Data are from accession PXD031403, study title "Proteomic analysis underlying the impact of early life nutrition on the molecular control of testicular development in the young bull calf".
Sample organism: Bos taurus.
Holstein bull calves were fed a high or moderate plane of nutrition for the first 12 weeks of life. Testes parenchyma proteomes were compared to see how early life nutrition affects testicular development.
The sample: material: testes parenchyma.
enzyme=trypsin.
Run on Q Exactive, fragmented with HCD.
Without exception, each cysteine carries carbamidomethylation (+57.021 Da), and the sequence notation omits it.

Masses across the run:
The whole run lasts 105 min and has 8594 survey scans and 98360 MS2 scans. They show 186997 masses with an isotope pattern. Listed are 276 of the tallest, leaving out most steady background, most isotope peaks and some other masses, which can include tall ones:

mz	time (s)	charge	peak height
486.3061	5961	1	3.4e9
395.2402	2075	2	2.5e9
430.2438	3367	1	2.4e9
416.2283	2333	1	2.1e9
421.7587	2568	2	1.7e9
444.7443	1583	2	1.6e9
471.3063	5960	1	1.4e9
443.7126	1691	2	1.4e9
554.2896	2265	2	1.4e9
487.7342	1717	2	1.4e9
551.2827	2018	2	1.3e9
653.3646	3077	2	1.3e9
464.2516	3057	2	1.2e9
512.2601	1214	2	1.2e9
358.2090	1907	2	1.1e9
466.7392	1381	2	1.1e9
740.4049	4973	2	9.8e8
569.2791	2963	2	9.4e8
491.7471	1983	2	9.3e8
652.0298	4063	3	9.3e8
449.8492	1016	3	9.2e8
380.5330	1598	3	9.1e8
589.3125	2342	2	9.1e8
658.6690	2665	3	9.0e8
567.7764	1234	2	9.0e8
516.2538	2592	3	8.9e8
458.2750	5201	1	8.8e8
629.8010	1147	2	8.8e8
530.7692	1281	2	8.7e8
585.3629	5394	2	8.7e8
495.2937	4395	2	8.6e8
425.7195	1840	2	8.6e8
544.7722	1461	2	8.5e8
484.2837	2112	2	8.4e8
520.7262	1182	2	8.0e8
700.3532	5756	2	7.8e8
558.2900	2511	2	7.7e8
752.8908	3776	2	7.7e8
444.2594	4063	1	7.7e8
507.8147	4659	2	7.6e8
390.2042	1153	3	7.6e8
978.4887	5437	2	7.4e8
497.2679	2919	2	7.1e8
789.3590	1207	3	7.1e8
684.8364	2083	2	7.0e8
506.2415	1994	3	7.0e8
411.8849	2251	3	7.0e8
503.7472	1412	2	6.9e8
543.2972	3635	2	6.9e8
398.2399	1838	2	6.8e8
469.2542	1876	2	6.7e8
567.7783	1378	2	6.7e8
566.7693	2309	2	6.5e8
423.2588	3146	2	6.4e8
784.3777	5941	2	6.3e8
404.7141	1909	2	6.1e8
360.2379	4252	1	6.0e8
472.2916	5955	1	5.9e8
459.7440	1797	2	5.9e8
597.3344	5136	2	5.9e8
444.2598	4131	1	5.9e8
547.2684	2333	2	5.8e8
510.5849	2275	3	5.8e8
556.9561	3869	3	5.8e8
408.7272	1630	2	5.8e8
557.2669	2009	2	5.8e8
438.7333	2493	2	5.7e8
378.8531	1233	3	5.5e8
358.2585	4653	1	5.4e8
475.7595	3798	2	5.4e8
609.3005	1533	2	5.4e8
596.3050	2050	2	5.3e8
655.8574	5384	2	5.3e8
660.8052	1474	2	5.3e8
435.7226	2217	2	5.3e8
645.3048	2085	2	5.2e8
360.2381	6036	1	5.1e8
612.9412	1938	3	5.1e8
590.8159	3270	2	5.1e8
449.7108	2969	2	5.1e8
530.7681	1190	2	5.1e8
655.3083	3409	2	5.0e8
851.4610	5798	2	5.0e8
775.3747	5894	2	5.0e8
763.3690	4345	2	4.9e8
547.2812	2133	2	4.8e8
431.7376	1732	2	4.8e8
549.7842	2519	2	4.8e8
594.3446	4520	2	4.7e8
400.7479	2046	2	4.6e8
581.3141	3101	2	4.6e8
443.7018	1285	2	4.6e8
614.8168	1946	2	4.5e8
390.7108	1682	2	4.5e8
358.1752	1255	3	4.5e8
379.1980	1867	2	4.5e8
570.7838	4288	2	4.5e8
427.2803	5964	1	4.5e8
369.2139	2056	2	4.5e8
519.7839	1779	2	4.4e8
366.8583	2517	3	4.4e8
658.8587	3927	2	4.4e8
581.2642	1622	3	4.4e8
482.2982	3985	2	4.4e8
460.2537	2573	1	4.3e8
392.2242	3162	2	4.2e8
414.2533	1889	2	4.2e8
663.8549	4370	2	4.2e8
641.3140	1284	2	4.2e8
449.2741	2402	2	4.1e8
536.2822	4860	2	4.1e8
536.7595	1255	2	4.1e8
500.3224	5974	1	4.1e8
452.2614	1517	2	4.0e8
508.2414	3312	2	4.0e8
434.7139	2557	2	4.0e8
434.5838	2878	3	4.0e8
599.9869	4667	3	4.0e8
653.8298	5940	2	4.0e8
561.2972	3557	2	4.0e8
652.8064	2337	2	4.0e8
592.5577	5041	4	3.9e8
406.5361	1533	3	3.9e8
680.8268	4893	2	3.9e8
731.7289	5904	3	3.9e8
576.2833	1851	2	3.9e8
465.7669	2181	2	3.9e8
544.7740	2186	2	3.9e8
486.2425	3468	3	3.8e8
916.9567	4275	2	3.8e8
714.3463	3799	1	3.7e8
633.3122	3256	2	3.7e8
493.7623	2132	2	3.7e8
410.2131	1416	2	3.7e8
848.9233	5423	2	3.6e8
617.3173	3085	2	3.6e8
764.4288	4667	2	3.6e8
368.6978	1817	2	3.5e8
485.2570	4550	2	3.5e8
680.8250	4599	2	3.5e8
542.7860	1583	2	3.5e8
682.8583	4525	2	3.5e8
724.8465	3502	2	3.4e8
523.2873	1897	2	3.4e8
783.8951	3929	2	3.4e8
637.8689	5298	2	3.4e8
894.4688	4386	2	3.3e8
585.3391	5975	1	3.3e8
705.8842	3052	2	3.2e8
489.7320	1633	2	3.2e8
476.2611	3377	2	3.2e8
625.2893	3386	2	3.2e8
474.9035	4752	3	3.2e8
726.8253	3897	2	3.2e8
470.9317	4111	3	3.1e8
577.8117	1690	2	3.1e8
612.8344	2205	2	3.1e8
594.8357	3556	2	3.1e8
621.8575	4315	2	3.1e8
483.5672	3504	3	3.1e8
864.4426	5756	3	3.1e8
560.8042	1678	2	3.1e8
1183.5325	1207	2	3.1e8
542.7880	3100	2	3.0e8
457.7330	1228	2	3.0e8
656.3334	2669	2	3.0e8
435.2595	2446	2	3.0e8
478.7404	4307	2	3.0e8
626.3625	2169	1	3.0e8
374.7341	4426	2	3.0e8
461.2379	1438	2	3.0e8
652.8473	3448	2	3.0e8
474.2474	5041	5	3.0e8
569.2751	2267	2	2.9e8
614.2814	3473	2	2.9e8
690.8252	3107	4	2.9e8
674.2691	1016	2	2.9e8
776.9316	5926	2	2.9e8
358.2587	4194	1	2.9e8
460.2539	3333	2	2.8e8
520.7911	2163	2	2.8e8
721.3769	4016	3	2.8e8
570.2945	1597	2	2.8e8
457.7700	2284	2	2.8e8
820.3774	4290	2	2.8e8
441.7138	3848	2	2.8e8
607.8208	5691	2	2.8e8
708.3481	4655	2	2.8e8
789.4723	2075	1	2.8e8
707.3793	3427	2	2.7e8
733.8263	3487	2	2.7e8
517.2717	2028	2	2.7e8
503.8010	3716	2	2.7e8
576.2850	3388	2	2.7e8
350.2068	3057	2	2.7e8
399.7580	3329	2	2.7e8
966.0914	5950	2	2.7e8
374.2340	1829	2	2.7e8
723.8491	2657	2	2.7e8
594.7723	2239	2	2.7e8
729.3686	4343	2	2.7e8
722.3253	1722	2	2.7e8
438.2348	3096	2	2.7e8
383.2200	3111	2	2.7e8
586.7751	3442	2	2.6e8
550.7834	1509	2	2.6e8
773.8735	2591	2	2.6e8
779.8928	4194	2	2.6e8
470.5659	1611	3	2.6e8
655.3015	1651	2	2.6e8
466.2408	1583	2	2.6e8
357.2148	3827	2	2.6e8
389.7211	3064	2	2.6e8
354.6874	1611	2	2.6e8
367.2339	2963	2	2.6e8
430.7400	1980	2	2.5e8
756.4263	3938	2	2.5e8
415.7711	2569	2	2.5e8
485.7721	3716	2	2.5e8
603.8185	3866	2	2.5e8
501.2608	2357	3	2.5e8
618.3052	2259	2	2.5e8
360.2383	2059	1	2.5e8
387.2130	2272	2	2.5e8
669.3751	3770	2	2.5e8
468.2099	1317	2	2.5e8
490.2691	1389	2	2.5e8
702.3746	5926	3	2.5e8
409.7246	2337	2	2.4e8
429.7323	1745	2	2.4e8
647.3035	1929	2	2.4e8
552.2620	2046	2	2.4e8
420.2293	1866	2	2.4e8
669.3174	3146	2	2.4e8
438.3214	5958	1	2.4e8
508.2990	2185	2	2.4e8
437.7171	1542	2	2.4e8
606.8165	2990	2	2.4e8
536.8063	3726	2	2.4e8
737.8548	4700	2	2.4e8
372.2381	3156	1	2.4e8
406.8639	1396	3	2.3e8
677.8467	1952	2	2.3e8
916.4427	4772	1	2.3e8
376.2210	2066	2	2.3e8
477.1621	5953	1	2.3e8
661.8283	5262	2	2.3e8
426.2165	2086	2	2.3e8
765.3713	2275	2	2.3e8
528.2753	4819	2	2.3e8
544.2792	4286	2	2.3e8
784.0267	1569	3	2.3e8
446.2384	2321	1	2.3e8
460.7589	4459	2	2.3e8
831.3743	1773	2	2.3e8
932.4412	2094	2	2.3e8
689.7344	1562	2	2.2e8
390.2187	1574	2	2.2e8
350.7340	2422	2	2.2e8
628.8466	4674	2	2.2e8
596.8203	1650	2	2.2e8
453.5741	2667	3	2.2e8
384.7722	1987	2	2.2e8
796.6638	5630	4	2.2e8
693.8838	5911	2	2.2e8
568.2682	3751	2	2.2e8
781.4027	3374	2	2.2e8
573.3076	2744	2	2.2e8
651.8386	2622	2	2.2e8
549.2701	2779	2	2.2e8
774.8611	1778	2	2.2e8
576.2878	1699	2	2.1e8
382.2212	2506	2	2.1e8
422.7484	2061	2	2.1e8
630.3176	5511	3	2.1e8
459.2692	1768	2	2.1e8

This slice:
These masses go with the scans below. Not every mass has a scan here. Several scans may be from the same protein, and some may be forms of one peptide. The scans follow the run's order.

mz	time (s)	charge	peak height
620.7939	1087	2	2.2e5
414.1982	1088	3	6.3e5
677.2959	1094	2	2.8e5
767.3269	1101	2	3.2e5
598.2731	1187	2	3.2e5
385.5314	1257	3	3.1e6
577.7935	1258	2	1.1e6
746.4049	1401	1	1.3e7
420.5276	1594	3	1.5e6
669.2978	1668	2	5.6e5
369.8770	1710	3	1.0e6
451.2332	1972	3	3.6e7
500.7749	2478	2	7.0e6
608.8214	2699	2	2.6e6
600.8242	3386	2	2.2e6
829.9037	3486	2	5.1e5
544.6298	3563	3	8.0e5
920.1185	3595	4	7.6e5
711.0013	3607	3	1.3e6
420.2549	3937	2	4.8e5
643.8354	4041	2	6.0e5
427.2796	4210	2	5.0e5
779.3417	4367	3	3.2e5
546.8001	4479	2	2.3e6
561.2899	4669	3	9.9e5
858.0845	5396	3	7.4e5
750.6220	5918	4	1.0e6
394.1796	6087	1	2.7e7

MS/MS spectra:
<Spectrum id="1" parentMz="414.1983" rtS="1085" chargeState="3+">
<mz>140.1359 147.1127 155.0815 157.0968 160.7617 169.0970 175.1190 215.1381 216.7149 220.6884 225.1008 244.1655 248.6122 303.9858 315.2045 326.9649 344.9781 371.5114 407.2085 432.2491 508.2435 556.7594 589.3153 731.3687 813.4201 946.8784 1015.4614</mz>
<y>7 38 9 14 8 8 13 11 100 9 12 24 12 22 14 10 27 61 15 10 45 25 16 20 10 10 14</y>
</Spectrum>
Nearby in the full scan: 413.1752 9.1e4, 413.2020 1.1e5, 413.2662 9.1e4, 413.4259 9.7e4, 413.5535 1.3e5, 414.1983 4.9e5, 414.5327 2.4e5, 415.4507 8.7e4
Peak identities:
- y1 +K, 147.1127
- y5, 589.3153
- y7 +SH, 813.4201
- y7^2, 407.2085
- y9 +SD, 1015.4614
- y9^2, 508.2435
- y10^2 +P, 556.7594
- y10^3, 371.5114
ID: GAPSDSHEALEK
Estimated confidence: 90%

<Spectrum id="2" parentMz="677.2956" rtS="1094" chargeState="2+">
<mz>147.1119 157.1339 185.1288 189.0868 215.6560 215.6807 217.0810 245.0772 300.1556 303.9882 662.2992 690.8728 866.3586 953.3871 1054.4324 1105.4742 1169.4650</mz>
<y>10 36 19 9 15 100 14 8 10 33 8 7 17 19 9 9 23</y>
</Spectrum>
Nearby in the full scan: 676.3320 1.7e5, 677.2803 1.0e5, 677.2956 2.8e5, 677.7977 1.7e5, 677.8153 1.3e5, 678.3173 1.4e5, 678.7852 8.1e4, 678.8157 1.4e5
Peak identities:
- y1 +K, 147.1119
- y5, 662.2992
- y7 +GM[Oxidation], 866.3586
- y8 +S, 953.3871
- y9 +T, 1054.4324
- y10 +D, 1169.4650
- b2 +AI, 185.1288
- b3 +D, 300.1556
- a2, 157.1339
- TS internal, 189.0868
- DT internal, 217.0810
ID: AIDTSGM[Oxidation]EEQEK
Estimated confidence: 99%

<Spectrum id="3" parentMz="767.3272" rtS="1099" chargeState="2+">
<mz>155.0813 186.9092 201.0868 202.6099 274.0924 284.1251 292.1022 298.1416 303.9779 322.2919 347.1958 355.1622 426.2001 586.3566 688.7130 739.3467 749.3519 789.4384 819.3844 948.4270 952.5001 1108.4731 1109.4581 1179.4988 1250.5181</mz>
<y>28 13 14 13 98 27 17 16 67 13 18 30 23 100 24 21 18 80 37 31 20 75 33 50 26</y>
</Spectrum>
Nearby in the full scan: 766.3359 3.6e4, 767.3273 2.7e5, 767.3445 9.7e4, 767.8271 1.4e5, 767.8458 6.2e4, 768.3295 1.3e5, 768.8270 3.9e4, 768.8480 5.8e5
Peak identities:
- y3 +AEK, 347.1958
- y8, 819.3844
- y9 +E, 948.4270
- y10 +C, 1108.4731
- y11 +A, 1179.4988
- y12 +A, 1250.5181
- b2 +GP, 155.0813
- b3 +E, 284.1251
- b4 +A, 355.1622
- b5 +A, 426.2001
- PEA internal, 298.1416
ID: GPEAACEGSQAEAEK
Estimated confidence: 99%

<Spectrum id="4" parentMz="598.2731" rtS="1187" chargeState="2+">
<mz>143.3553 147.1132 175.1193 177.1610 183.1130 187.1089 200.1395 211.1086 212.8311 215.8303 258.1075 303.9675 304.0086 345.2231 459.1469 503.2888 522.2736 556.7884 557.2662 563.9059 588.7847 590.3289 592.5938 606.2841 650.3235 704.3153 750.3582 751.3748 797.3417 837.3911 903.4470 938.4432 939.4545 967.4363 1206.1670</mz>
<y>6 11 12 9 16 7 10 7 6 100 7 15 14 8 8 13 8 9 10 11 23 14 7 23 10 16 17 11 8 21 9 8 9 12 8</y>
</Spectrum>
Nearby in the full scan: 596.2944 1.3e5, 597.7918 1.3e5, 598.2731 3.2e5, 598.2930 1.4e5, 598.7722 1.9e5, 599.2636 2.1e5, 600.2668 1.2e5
Peak identities:
- y1 +R, 175.1193
- y3 +GI, 345.2231
- y5 +AS, 503.2888
- y6 +S, 590.3289
- y7 +C, 750.3582
- y8 +S, 837.3911
- y9 +T, 938.4432
- b3 +EGA, 258.1075
- y9+i, 939.4545
ID: EGATSCSASGIR
Estimated confidence: 99%

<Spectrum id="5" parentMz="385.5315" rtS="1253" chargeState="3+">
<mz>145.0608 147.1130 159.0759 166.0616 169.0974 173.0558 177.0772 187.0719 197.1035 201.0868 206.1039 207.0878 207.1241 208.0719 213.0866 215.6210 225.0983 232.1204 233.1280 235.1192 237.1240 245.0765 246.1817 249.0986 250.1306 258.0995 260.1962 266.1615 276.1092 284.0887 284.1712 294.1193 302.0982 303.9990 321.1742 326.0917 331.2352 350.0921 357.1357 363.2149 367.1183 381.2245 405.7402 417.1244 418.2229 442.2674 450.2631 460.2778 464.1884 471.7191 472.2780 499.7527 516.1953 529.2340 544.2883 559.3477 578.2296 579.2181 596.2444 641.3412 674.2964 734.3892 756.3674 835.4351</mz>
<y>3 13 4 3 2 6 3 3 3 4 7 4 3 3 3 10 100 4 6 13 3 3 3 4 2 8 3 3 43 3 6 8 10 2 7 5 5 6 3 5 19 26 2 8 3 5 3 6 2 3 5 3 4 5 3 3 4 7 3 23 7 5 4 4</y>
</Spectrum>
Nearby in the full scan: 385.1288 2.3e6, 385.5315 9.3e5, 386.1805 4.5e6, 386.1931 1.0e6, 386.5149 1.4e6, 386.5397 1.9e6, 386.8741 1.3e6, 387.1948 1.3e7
Peak identities:
- y1 +K, 147.1130
- y2 +L, 260.1962
- y3 +A, 331.2352
- y4 +E, 460.2778
- y5 +V, 559.3477
- b5, 596.2444
- y4-H2O, 442.2674
- b2-NH3, 249.0986
- b4-NH3, 464.1884
- b5-H2O, 578.2296
- b5-NH3, 579.2181
ID: QHQSDVEALK
Estimated confidence: 90%

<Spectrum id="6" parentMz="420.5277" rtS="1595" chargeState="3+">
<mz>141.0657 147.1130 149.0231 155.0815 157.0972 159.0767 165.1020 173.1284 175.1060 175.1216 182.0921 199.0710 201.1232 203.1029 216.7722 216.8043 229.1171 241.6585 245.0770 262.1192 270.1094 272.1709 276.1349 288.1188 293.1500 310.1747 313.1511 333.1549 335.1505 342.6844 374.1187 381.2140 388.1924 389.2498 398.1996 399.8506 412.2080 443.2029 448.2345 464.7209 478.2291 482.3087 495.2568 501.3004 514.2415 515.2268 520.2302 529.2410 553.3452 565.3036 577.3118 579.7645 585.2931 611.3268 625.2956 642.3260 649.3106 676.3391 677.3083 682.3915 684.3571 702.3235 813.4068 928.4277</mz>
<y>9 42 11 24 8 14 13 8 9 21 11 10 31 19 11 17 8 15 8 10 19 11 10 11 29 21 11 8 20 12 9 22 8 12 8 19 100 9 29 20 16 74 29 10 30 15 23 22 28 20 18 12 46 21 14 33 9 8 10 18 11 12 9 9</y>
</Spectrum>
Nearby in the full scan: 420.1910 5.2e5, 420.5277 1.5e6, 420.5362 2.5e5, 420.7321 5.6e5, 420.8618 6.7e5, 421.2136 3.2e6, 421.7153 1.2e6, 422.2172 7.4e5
Peak identities:
- y1 +R, 175.1216
- y2 +C, 335.1505
- y3 +I, 448.2345
- y4 +H, 585.2931
- y4^2, 293.1500
- y5 +V, 684.3571
- y5^2, 342.6844
- y6 +E, 813.4068
- y7 +D, 928.4277
- y7^2, 464.7209
- y8^2 +E, 529.2410
- y9^2 +T, 579.7645
- b2 +TT, 203.1029
- y6-H2O^2, 398.1996
- y8-H2O^2, 520.2302
- a2, 175.1060
- EDE internal, 374.1187
ID: TTEDEVHICR
Estimated confidence: 99%

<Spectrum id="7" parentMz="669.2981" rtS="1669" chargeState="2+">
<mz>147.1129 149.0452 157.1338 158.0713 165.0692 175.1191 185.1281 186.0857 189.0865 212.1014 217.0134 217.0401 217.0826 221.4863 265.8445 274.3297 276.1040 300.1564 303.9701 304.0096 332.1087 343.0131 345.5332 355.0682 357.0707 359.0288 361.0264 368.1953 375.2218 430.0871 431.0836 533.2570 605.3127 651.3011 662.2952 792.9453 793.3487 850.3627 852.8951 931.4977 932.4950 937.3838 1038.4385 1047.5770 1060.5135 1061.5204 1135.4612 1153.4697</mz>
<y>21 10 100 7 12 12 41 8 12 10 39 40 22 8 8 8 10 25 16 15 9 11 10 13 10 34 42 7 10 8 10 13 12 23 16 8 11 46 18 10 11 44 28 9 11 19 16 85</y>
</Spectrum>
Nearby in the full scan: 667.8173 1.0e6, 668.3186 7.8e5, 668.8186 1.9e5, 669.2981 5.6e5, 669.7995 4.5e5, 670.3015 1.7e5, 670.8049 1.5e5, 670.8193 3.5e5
Relative to scan 2, the neutral mass is about 16.00 Da lighter. Recurring here: scan 2's b2, b3, y1 and y5. Shifted by that mass: scan 2's y7 to 850.3627, y8 to 937.3838, y9 to 1038.4385, y10 to 1153.4697.
Peak identities:
- y1 +K, 147.1129
- y4 +EQE, 533.2570
- y5 +E, 662.2952
- y6 +M, 793.3487
- y7 +G, 850.3627
- y8 +S, 937.3838
- y9 +T, 1038.4385
- y10 +D, 1153.4697
- b2 +AI, 185.1281
- b3 +D, 300.1564
- y10-H2O, 1135.4612
- a2, 157.1338
- TS internal, 189.0865
- DT internal, 217.0826
- SGM internal, 276.1040
ID: AIDTSGMEEQEK
Estimated confidence: 99%

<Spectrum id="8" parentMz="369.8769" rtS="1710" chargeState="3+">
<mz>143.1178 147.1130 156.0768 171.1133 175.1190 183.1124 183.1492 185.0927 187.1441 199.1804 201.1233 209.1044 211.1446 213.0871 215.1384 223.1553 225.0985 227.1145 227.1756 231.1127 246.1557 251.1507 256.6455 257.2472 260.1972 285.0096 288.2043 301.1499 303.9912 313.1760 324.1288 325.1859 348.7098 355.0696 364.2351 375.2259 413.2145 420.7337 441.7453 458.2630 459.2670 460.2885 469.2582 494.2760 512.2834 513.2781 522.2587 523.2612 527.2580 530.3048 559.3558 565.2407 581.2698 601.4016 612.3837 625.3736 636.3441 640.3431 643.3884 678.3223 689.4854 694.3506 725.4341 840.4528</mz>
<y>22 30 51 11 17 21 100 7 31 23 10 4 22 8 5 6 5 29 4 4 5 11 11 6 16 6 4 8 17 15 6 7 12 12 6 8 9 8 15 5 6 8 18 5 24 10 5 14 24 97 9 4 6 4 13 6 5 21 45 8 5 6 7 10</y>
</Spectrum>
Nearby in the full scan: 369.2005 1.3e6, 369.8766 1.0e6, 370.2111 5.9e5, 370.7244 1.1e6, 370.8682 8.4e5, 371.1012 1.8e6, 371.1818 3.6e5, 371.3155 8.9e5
Peak identities:
- y1 +K, 147.1130
- y2 +I, 260.1972
- y3^2 +L, 187.1441
- y6 +SHQ, 725.4341
- y7 +D, 840.4528
- y7^2, 420.7337
- y8^2 +P, 469.2582
- y8^3, 313.1760
- b2 +VA, 171.1133
- a2, 143.1178
ID: VAPDSHQLIK
Estimated confidence: 99%

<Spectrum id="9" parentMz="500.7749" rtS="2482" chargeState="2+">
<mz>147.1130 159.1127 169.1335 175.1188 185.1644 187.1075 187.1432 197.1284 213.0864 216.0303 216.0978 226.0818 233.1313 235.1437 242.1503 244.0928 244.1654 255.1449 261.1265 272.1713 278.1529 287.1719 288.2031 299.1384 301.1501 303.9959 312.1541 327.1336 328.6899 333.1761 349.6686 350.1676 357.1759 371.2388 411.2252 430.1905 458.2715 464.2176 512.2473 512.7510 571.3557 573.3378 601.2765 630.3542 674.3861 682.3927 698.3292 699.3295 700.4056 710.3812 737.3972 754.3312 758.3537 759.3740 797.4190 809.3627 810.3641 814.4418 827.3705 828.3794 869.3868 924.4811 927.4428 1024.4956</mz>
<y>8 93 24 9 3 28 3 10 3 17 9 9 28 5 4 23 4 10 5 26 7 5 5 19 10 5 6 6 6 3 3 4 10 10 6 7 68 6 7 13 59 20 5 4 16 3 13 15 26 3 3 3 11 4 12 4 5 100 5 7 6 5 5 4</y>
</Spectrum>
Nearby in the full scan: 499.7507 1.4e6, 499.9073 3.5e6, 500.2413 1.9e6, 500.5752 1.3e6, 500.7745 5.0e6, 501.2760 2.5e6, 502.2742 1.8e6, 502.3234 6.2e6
Peak identities:
- y1 +R, 175.1188
- y2 +P, 272.1713
- y3 +V, 371.2388
- y4 +S, 458.2715
- y5 +L, 571.3557
- y7 +NE, 814.4418
- b2 +SV, 187.1075
- b3 +N, 301.1501
- b4 +E, 430.1905
- y2-NH3, 255.1449
- y6-H2O, 682.3927
- y7-NH3, 797.4190
- a2, 159.1127
- VP-CO internal, 169.1335
- VP internal, 197.1284
- NE-CO internal, 216.0978
- NE-H2O internal, 226.0818
- NE internal, 244.0928
- NEL internal, 357.1759
ID: SVNELSVPR
Estimated confidence: 99%
Another precursor seems to contribute: M[Oxidation]IVDPVEPHGEMK (3+, m/z 499.91): y1 147.1130, b2 261.1265, y2 278.1529, y4 464.2176, y5 601.2765, y6 698.3292, y7 827.3705

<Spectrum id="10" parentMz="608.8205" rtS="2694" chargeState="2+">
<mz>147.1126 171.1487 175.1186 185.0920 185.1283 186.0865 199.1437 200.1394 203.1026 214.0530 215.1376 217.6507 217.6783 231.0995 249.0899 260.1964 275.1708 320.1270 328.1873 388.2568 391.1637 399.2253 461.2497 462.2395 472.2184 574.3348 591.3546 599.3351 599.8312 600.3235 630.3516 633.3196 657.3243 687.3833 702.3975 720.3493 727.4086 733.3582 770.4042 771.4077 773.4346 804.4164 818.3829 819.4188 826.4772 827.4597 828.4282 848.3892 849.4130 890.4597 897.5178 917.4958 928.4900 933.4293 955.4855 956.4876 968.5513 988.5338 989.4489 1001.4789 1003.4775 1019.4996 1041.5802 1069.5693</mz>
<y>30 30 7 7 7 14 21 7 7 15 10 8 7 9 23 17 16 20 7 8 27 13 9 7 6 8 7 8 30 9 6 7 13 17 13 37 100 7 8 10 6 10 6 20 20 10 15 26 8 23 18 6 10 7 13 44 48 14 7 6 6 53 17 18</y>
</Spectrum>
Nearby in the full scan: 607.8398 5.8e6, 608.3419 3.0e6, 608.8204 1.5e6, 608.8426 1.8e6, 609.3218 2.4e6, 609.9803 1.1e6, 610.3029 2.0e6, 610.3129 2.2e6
Peak identities:
- y1 +R, 175.1186
- y5, 630.3516
- y6 +P, 727.4086
- y7 +V, 826.4772
- y8 +A, 897.5178
- y9 +A, 968.5513
- b2 +TM[Oxidation], 249.0899
- b3 +A, 320.1270
- b4 +A, 391.1637
- b2-CH4SO, 185.0920
- b5-H2O, 472.2184
- DVI internal, 328.1873
ID: TM[Oxidation]AAVPQDVIR
Estimated confidence: 99%

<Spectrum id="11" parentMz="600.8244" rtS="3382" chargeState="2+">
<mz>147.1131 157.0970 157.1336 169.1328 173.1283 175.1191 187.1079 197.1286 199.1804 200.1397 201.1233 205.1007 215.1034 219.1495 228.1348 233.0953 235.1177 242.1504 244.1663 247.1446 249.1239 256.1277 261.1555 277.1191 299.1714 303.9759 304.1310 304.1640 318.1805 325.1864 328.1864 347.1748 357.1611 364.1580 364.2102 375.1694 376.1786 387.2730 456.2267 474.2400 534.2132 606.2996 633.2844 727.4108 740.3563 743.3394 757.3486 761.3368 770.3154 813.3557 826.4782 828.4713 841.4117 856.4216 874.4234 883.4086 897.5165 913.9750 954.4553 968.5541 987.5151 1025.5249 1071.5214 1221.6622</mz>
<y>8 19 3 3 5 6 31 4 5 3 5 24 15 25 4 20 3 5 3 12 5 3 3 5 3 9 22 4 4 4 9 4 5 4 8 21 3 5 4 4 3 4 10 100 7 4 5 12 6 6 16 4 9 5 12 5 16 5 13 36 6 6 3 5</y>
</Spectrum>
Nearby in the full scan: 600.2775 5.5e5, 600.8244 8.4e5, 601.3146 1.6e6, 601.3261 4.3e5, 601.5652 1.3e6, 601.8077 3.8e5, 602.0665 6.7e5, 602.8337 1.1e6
Compared with scan 10, the neutral mass is about 15.99 Da lighter. Shared peaks include that scan's y1, y6, y7, y8 and y9. Moved by the same mass: scan 10's b2 to 233.0953, b3 to 304.1310, b4 to 375.1694.
Peak identities:
- y1 +R, 175.1191
- y3 +VI, 387.2730
- y6 +PQD, 727.4108
- y6^2, 364.2102
- y7 +V, 826.4782
- y8 +A, 897.5165
- y9 +A, 968.5541
- b2 +TM, 233.0953
- b3 +A, 304.1310
- b4 +A, 375.1694
- b5 +V, 474.2400
- b4-H2O, 357.1611
- b5-H2O, 456.2267
- a2, 205.1007
- a4, 347.1748
- VP-CO internal, 169.1328
- DV-CO internal, 187.1079
- VP internal, 197.1286
- DV internal, 215.1034
- AAV internal, 242.1504
- VPQ internal, 325.1864
- DVI internal, 328.1864
ID: TMAAVPQDVIR
Estimated confidence: 99%

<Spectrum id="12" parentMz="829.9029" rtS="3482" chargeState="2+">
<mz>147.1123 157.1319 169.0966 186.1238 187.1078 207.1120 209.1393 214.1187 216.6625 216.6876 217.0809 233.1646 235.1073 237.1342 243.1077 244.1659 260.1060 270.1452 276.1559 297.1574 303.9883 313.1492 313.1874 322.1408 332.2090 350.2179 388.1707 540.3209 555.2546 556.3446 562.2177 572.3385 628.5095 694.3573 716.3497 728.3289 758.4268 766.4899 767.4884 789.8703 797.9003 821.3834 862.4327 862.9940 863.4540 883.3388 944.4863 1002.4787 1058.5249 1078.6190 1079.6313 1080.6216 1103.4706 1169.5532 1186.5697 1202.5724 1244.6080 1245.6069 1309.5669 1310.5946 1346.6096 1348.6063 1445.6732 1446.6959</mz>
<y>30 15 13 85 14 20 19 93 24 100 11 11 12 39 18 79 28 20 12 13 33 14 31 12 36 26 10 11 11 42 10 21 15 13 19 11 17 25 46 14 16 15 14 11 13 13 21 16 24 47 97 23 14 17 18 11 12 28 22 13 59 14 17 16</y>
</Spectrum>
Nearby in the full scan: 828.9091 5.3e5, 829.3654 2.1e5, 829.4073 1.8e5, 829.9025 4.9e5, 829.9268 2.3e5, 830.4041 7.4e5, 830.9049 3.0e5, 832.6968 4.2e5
Peak identities:
- y1 +K, 147.1123
- y2 +P, 244.1659
- y5 +SQL, 572.3385
- y6 +W, 758.4268
- y8 +GE, 944.4863
- y9 +N, 1058.5249
- y10 +Q, 1186.5697
- y11 +C, 1346.6096
- y12 +V, 1445.6732
- b2 +NV, 214.1187
- b3 +V, 313.1874
- y10-NH3, 1169.5532
- a2, 186.1238
- precursor-NH3^2, 821.3834
ID: NVVCQNGEWSQLPK
Estimated confidence: 99%

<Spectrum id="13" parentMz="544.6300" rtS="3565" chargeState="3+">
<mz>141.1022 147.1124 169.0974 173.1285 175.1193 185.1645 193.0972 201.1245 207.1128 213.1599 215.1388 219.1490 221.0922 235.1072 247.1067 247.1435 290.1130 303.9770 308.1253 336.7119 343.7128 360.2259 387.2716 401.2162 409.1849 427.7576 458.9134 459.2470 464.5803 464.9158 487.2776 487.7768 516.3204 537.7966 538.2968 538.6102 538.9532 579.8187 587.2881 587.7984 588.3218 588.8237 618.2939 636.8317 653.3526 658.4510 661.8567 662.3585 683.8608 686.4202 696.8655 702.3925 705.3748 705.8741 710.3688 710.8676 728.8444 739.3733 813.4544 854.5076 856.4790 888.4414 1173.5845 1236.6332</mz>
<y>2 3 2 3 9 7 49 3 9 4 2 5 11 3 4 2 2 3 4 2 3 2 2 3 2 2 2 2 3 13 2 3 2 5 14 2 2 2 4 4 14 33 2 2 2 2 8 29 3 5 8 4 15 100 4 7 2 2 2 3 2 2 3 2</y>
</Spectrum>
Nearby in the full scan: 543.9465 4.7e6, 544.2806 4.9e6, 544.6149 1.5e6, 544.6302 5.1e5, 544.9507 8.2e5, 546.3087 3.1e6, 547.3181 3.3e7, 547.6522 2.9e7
Peak identities:
- y1 +K, 147.1124
- y7, 702.3925
- y12^2, 587.2881
- y13^2 +V, 636.8317
- y14^2 +F, 710.3688
- b2 +VI, 213.1599
- b3 +F, 360.2259
- b5 +VG, 516.3204
- b12, 1173.5845
- a2, 185.1645
- precursor-NH3^3, 538.9532
ID: VIFVGEDAVDAGGVRK
Estimated confidence: 90%

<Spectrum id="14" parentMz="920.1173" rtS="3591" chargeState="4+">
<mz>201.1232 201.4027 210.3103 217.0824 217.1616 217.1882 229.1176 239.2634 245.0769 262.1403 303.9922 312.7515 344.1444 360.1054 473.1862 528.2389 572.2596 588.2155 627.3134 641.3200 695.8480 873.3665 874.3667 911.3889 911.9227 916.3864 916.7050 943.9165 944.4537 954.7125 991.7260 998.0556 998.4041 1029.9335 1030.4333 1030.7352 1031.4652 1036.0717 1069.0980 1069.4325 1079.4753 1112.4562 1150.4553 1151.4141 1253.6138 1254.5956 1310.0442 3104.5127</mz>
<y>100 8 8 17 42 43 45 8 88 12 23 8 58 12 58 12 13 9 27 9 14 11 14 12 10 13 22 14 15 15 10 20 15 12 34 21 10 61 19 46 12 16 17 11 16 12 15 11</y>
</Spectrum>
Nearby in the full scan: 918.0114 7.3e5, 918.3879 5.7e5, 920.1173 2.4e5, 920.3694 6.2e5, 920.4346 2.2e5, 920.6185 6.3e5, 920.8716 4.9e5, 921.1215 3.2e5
Peak identities:
- y2 +DK, 262.1403
- y4 +HE, 528.2389
- y5 +L, 641.3200
- y11, 1253.6138
- y11^2, 627.3134
- y12^2 +H, 695.8480
- y16^2, 943.9165
- y18^2 +GD, 1029.9335
- y19^2 +V, 1079.4753
- y23^3, 873.3665
- y24^3 +E, 916.3864
- y25^3 +D, 954.7125
- y27^3 +DE, 1036.0717
- y28^3 +V, 1069.0980
- y30^3 +DE, 1150.4553
- b2 +DL, 229.1176
- b3 +D, 344.1444
- b4 +E, 473.1862
- b5 +V, 572.2596
- a2, 201.1232
- DE-CO internal, 217.0824
- DE internal, 245.0769
- DED internal, 360.1054
- y28^3+i, 1069.4325
ID: DLDEVDEDEDDDDVGDHDEDHPGMEVVLHEDK
Estimated confidence: 90%

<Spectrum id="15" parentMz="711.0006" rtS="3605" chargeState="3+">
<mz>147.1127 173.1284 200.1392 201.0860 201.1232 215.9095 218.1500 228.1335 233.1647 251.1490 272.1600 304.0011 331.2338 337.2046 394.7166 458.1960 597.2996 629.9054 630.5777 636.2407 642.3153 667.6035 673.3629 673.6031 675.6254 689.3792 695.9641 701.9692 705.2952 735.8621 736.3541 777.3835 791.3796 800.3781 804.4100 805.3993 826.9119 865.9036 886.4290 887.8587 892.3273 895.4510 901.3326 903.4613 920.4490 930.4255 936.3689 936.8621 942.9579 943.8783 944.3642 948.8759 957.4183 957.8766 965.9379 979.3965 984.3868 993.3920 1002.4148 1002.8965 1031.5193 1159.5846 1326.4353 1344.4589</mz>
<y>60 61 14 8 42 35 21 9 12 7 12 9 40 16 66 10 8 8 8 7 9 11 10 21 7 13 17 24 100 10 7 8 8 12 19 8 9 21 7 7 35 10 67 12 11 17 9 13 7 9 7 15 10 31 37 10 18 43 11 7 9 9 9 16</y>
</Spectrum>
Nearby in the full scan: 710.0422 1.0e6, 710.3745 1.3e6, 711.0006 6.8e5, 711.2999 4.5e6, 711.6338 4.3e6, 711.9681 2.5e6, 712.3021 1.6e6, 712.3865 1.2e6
Peak identities:
- y5, 673.3629
- y6 +M, 804.4100
- y7 +V, 903.4613
- y8 +Q, 1031.5193
- y9 +Q, 1159.5846
- y12^2 +SSH, 735.8621
- y13^2 +E, 800.3781
- y14^2 +M, 865.9036
- y15^2 +E, 930.4255
- y16^2 +A, 965.9379
- b2 +SL, 201.1232
- b3 +A, 272.1600
- y7-NH3, 886.4290
- y13-H2O^2, 791.3796
- y16-NH3^2, 957.4183
- a2, 173.1284
ID: SLAEMESSHQQVMQELQR
Estimated confidence: 99%

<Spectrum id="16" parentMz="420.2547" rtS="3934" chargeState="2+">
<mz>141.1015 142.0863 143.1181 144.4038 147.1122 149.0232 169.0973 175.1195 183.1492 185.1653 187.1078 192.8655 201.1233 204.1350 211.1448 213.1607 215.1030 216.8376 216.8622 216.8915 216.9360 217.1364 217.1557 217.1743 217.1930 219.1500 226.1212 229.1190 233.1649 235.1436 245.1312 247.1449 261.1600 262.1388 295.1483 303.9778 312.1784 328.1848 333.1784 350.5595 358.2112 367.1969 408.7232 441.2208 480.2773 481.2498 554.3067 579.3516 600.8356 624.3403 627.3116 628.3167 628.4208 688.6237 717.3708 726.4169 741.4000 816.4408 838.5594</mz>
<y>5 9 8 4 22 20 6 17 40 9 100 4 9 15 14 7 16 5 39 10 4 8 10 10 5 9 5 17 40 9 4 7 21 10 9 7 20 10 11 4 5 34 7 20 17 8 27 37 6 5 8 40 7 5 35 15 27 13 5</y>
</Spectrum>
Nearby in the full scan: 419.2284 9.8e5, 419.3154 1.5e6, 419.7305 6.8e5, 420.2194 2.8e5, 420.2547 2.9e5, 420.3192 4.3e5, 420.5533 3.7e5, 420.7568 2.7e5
Peak identities:
- y1 +K, 147.1122
- y2 +G, 204.1350
- y3 +Y, 367.1969
- y4 +I, 480.2773
- y5 +V, 579.3516
- y6 +F, 726.4169
- b2 +LF, 261.1600
- y2-NH3, 187.1078
- a2, 233.1649
ID: LFVIYGK
Estimated confidence: 99%
Another precursor seems to contribute: DVLDVYIEHR (3+, m/z 420.22): y1 175.1195, b2 215.1030, y2 312.1784, b3 328.1848, y3 441.2208, y4 554.3067, y5 717.3708

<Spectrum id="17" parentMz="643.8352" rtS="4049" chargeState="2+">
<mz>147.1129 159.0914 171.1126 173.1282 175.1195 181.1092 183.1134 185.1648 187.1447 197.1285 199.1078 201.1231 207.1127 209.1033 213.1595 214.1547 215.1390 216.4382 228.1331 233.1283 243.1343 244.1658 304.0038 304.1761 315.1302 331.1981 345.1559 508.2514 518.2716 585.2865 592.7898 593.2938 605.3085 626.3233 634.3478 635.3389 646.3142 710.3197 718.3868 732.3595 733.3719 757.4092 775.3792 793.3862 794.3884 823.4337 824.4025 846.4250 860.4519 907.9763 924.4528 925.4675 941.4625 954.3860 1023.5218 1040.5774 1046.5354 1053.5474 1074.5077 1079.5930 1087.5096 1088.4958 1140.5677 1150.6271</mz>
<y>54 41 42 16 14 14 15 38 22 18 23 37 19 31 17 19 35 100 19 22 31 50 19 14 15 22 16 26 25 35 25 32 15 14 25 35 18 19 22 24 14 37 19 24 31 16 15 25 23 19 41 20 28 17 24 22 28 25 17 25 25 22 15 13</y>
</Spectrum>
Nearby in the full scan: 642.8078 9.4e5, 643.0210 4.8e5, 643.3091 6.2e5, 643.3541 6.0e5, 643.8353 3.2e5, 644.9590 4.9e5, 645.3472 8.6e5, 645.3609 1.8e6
Peak identities:
- y1 +K, 147.1129
- y2 +P, 244.1658
- y5 +PED, 585.2865
- y6 +F, 732.3595
- y9 +DNI, 1074.5077
- b2 +LV, 213.1595
- b10, 1140.5677
- y8-H2O, 941.4625
- a2, 185.1648
ID: LVDNIFPEDPK
Estimated confidence: 99%

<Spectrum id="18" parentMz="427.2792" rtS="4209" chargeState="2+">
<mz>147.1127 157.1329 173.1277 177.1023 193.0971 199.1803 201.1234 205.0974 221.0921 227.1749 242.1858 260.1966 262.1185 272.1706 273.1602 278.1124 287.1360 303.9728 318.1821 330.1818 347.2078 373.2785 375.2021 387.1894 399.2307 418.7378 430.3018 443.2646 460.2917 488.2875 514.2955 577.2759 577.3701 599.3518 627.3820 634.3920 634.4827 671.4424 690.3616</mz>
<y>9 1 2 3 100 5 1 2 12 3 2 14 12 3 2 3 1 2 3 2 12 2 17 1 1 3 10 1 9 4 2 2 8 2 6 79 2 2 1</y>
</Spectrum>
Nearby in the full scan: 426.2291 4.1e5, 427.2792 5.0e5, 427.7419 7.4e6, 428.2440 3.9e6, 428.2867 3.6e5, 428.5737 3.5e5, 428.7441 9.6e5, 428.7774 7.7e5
Peak identities:
- y2 +PR, 272.1706
- y4 +LE, 514.2955
- y5 +I, 627.3820
- b2 +LL, 227.1749
- a2, 199.1803
ID: LLILEPR
Estimated confidence: 45%
Next best: LLLLEPR (confidence 15%); LIILEPR (confidence 15%)
Another precursor seems to contribute: GYGFGLIK (2+, m/z 427.74): y1 147.1127, b2 221.0921, y2 260.1966, b3 278.1124, y3 373.2785, y4 430.3018, y5 577.3701, y6 634.3920

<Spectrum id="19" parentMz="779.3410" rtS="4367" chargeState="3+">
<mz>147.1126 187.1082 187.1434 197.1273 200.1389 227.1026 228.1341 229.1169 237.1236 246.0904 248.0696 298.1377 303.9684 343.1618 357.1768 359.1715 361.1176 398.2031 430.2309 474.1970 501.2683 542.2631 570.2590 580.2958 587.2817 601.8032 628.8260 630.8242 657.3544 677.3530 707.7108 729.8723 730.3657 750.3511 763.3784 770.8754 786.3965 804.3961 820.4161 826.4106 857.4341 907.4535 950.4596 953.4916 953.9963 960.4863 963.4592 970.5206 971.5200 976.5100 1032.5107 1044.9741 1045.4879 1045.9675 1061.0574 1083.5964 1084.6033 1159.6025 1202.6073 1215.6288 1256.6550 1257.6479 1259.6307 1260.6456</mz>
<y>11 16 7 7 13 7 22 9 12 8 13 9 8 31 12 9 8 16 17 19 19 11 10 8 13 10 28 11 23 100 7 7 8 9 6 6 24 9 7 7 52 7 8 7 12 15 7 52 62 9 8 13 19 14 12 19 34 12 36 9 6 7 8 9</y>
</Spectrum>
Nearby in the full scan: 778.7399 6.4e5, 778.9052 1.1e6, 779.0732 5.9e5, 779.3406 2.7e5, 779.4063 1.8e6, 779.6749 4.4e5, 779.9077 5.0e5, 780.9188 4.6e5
Peak identities:
- y1 +K, 147.1126
- y15^2, 907.4535
- y17^2 +CD, 1044.9741
- b2 +SC, 248.0696
- y4-H2O, 430.2309
- y6-H2O, 730.3657
ID: SCCDYSLHVDITHWNDSVK
Estimated confidence: 60%

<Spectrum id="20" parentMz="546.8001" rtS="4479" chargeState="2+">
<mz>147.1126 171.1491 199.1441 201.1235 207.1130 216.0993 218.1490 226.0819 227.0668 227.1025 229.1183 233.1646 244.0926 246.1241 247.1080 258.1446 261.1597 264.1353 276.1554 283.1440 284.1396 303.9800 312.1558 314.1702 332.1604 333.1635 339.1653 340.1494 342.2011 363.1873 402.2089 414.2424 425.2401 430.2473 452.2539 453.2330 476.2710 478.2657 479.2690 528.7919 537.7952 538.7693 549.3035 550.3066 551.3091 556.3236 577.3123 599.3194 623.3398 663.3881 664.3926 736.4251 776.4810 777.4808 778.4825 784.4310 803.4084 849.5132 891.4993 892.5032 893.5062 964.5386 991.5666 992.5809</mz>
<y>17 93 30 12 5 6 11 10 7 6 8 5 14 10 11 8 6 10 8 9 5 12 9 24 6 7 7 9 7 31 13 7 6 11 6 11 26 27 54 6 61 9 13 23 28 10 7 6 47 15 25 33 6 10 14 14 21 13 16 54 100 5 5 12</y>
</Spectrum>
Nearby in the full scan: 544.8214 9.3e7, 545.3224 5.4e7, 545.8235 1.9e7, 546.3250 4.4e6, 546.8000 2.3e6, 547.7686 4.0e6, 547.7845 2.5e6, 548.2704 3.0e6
Peak identities:
- y1 +K, 147.1126
- y2 +E, 276.1554
- y3 +S, 363.1873
- y4 +L, 476.2710
- y5 +F, 623.3398
- y6 +L, 736.4251
- y7 +I, 849.5132
- y8 +D, 964.5386
- b2 +QD, 244.0926
- y2-H2O, 258.1446
- b2-H2O, 226.0819
- b2-NH3, 227.0668
- b3-H2O, 339.1653
- b3-NH3, 340.1494
- b4-H2O, 452.2539
- b4-NH3, 453.2330
- b5-H2O, 599.3194
- a2, 216.0993
- precursor-H2O^2, 537.7952
- DIL internal, 342.2011
ID: QDILFLSEK
Estimated confidence: 99%

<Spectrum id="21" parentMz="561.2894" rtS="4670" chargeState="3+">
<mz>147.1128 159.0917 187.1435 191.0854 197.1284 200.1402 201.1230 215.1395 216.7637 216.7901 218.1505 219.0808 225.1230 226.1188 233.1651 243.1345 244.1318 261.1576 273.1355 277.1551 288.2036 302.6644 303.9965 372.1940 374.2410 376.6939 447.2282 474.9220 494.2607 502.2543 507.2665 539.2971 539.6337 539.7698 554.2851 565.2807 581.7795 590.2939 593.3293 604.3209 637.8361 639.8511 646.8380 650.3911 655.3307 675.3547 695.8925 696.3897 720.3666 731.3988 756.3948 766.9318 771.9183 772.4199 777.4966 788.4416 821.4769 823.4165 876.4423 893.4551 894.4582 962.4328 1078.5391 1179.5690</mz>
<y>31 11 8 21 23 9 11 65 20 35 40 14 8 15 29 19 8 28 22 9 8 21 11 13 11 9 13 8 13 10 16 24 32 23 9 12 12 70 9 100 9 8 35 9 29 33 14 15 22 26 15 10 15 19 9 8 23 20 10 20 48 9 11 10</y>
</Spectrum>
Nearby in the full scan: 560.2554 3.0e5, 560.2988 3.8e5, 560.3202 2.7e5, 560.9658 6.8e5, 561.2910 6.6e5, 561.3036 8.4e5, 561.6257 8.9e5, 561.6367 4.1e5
Peak identities:
- y1 +K, 147.1128
- y2 +A, 218.1505
- y4 +FE, 494.2607
- y5 +V, 593.3293
- y6 +Y, 756.3948
- y7 +H, 893.4551
- y7^2, 447.2282
- y9 +GQ, 1078.5391
- y9^2, 539.7698
- y10 +T, 1179.5690
- y10^2, 590.2939
- y11^2 +L, 646.8380
- y12^2 +F, 720.3666
- b2 +EL, 243.1345
- y2-H2O, 200.1402
- y2-NH3, 201.1230
- y8-H2O^2, 502.2543
- y10-NH3^2, 581.7795
- y11-H2O^2, 637.8361
- b2-H2O, 225.1230
- b3-H2O, 372.1940
- a2, 215.1395
- LFL internal, 374.2410
ID: ELFLTGQHYVFEAK
Estimated confidence: 99%
Another precursor seems to contribute: TPVEEVPAAIAPFQGR (3+, m/z 561.30): y4 507.2665, y5 604.3209, b6 655.3307, y6 675.3547, y7 788.4416, b8 823.4165, b9 894.4582

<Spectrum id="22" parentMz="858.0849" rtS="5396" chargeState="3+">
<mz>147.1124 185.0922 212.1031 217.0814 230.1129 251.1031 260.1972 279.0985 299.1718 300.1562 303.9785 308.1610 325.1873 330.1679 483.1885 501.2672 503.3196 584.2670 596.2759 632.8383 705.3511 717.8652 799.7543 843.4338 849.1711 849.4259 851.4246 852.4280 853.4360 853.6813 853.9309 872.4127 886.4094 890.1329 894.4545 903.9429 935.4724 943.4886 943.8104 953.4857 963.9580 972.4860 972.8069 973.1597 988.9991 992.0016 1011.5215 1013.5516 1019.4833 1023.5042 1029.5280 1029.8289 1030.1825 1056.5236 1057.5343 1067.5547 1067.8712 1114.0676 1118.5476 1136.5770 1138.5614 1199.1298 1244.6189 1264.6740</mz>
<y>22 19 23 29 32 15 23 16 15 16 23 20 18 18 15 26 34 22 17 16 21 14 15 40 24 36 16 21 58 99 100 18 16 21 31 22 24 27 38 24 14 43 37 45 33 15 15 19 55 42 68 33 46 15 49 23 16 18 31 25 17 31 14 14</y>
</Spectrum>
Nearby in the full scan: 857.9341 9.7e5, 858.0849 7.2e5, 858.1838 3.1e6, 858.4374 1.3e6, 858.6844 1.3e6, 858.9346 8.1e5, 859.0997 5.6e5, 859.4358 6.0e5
Peak identities:
- y1 +K, 147.1124
- y7, 843.4338
- y9 +GL, 1013.5516
- y11 +CA, 1244.6189
- y19^2, 972.4860
- b2 +SE, 217.0814
- b3 +I, 330.1679
- b8, 872.4127
- y10-NH3, 1067.5547
- y19-NH3^2, 963.9580
- precursor-NH3^3, 852.4280
ID: SEIADIQDGAGSLACAGLPHDLSFK
Estimated confidence: 90%
Another precursor seems to contribute: DYFGLVFQENPEQK (2+, m/z 857.41): b2 279.0985, b4 483.1885, y4 501.2672, b5 596.2759, y8 1019.4833, y9 1118.5476

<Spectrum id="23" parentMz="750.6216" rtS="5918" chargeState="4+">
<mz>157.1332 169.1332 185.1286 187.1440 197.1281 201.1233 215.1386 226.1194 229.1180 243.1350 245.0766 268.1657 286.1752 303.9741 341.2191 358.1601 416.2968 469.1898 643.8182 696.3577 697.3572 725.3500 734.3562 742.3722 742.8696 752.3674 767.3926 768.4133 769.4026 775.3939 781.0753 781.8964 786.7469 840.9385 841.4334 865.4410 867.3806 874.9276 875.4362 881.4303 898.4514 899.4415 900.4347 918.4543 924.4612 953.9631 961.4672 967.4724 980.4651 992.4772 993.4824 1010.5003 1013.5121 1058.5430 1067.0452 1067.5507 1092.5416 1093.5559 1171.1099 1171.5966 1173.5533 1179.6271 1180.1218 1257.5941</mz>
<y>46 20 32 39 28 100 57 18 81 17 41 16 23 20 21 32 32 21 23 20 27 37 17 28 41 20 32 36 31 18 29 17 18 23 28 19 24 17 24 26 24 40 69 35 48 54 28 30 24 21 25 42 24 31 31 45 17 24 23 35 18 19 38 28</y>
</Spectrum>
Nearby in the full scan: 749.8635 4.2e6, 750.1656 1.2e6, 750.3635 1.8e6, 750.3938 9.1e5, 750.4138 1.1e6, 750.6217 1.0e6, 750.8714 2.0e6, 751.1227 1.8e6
Peak identities:
- y3 +LRK, 416.2968
- y8, 1058.5430
- y9 +D, 1173.5533
- y10^2 +L, 643.8182
- y11^2 +Y, 725.3500
- y12^2 +L, 781.8964
- y14^2 +GE, 874.9276
- y16^2 +GT, 953.9631
- y17^2 +L, 1010.5003
- y18^2 +I, 1067.0452
- y23^3, 881.4303
- y24^3 +E, 924.4612
- y25^3 +E, 967.4724
- b2 +VE, 229.1180
- b3 +E, 358.1601
- b8, 867.3806
- b9 +I, 980.4651
- b10 +L, 1093.5559
- a2, 201.1233
- y14^2+i, 875.4362
- y18^2+i, 1067.5507
ID: VEESGEHVILGTGELYLDCVMHDLRK
Estimated confidence: 99%

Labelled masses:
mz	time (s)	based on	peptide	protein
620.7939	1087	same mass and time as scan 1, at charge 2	GAPSDSHEALEK	TRIOBP
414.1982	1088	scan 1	GAPSDSHEALEK	TRIOBP
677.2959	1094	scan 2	AIDTSGM[Oxidation]EEQEK	EFR3A
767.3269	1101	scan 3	GPEAACEGSQAEAEK	TUT1
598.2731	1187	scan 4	EGATSCSASGIR	ZSWIM8
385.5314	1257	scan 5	QHQSDVEALK	TRIOBP
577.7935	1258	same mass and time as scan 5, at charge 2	QHQSDVEALK	TRIOBP
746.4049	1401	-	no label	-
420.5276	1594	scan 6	TTEDEVHICR	LDLR
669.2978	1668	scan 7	AIDTSGMEEQEK	EFR3A
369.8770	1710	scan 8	VAPDSHQLIK	TUT1
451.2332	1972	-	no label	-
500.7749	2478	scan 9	SVNELSVPR	SLC25A20
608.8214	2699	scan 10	TM[Oxidation]AAVPQDVIR	NCLN
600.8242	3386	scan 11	TMAAVPQDVIR	NCLN
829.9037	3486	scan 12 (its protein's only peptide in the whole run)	NVVCQNGEWSQLPK	LOC790886 protein (A6QPD4) (rests on one peptide)
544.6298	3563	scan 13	VIFVGEDAVDAGGVRK	HERC4
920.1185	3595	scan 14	DLDEVDEDEDDDDVGDHDEDHPGMEVVLHEDK	EFTUD2
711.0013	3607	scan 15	SLAEMESSHQQVMQELQR	TRIOBP
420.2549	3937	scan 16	LFVIYGK	OSBPL2
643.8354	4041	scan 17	LVDNIFPEDPK	EFR3A
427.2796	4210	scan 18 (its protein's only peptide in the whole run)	LLILEPR (only a guess)	GYS1, if the peptide is right (rests on one peptide)
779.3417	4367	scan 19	SCCDYSLHVDITHWNDSVK (uncertain)	DPYSL3, if the peptide is right
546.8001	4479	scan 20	QDILFLSEK	CD46
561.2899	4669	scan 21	ELFLTGQHYVFEAK	KIFBP
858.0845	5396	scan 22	SEIADIQDGAGSLACAGLPHDLSFK	RTN4
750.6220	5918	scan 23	VEESGEHVILGTGELYLDCVMHDLRK	EFTUD2
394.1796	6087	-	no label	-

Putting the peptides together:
- Scans 1, 5 and 15: 3 peptides of TRIO and F-actin binding protein (TRIOBP, F6RV75). These scans cover residues 343-354, 398-415 and 474-483 of its 649 residues.
- Scans 2, 7 and 17: 2 peptides of Protein EFR3 homolog A (EFR3A, F1MLD7). These scans cover residues 46-56 and 761-772 of its 848 residues.
- Scans 3 and 8: 2 peptides of Elongation factor 1-gamma (TUT1, A0A3Q1MNQ1). These scans cover residues 142-151 and 740-754 of its 1353 residues.
- Scans 14 and 23: 2 peptides of 116 kDa U5 small nuclear ribonucleoprotein component (EFTUD2, A4FUD3). These scans cover residues 32-63 and 621-646 of its 972 residues.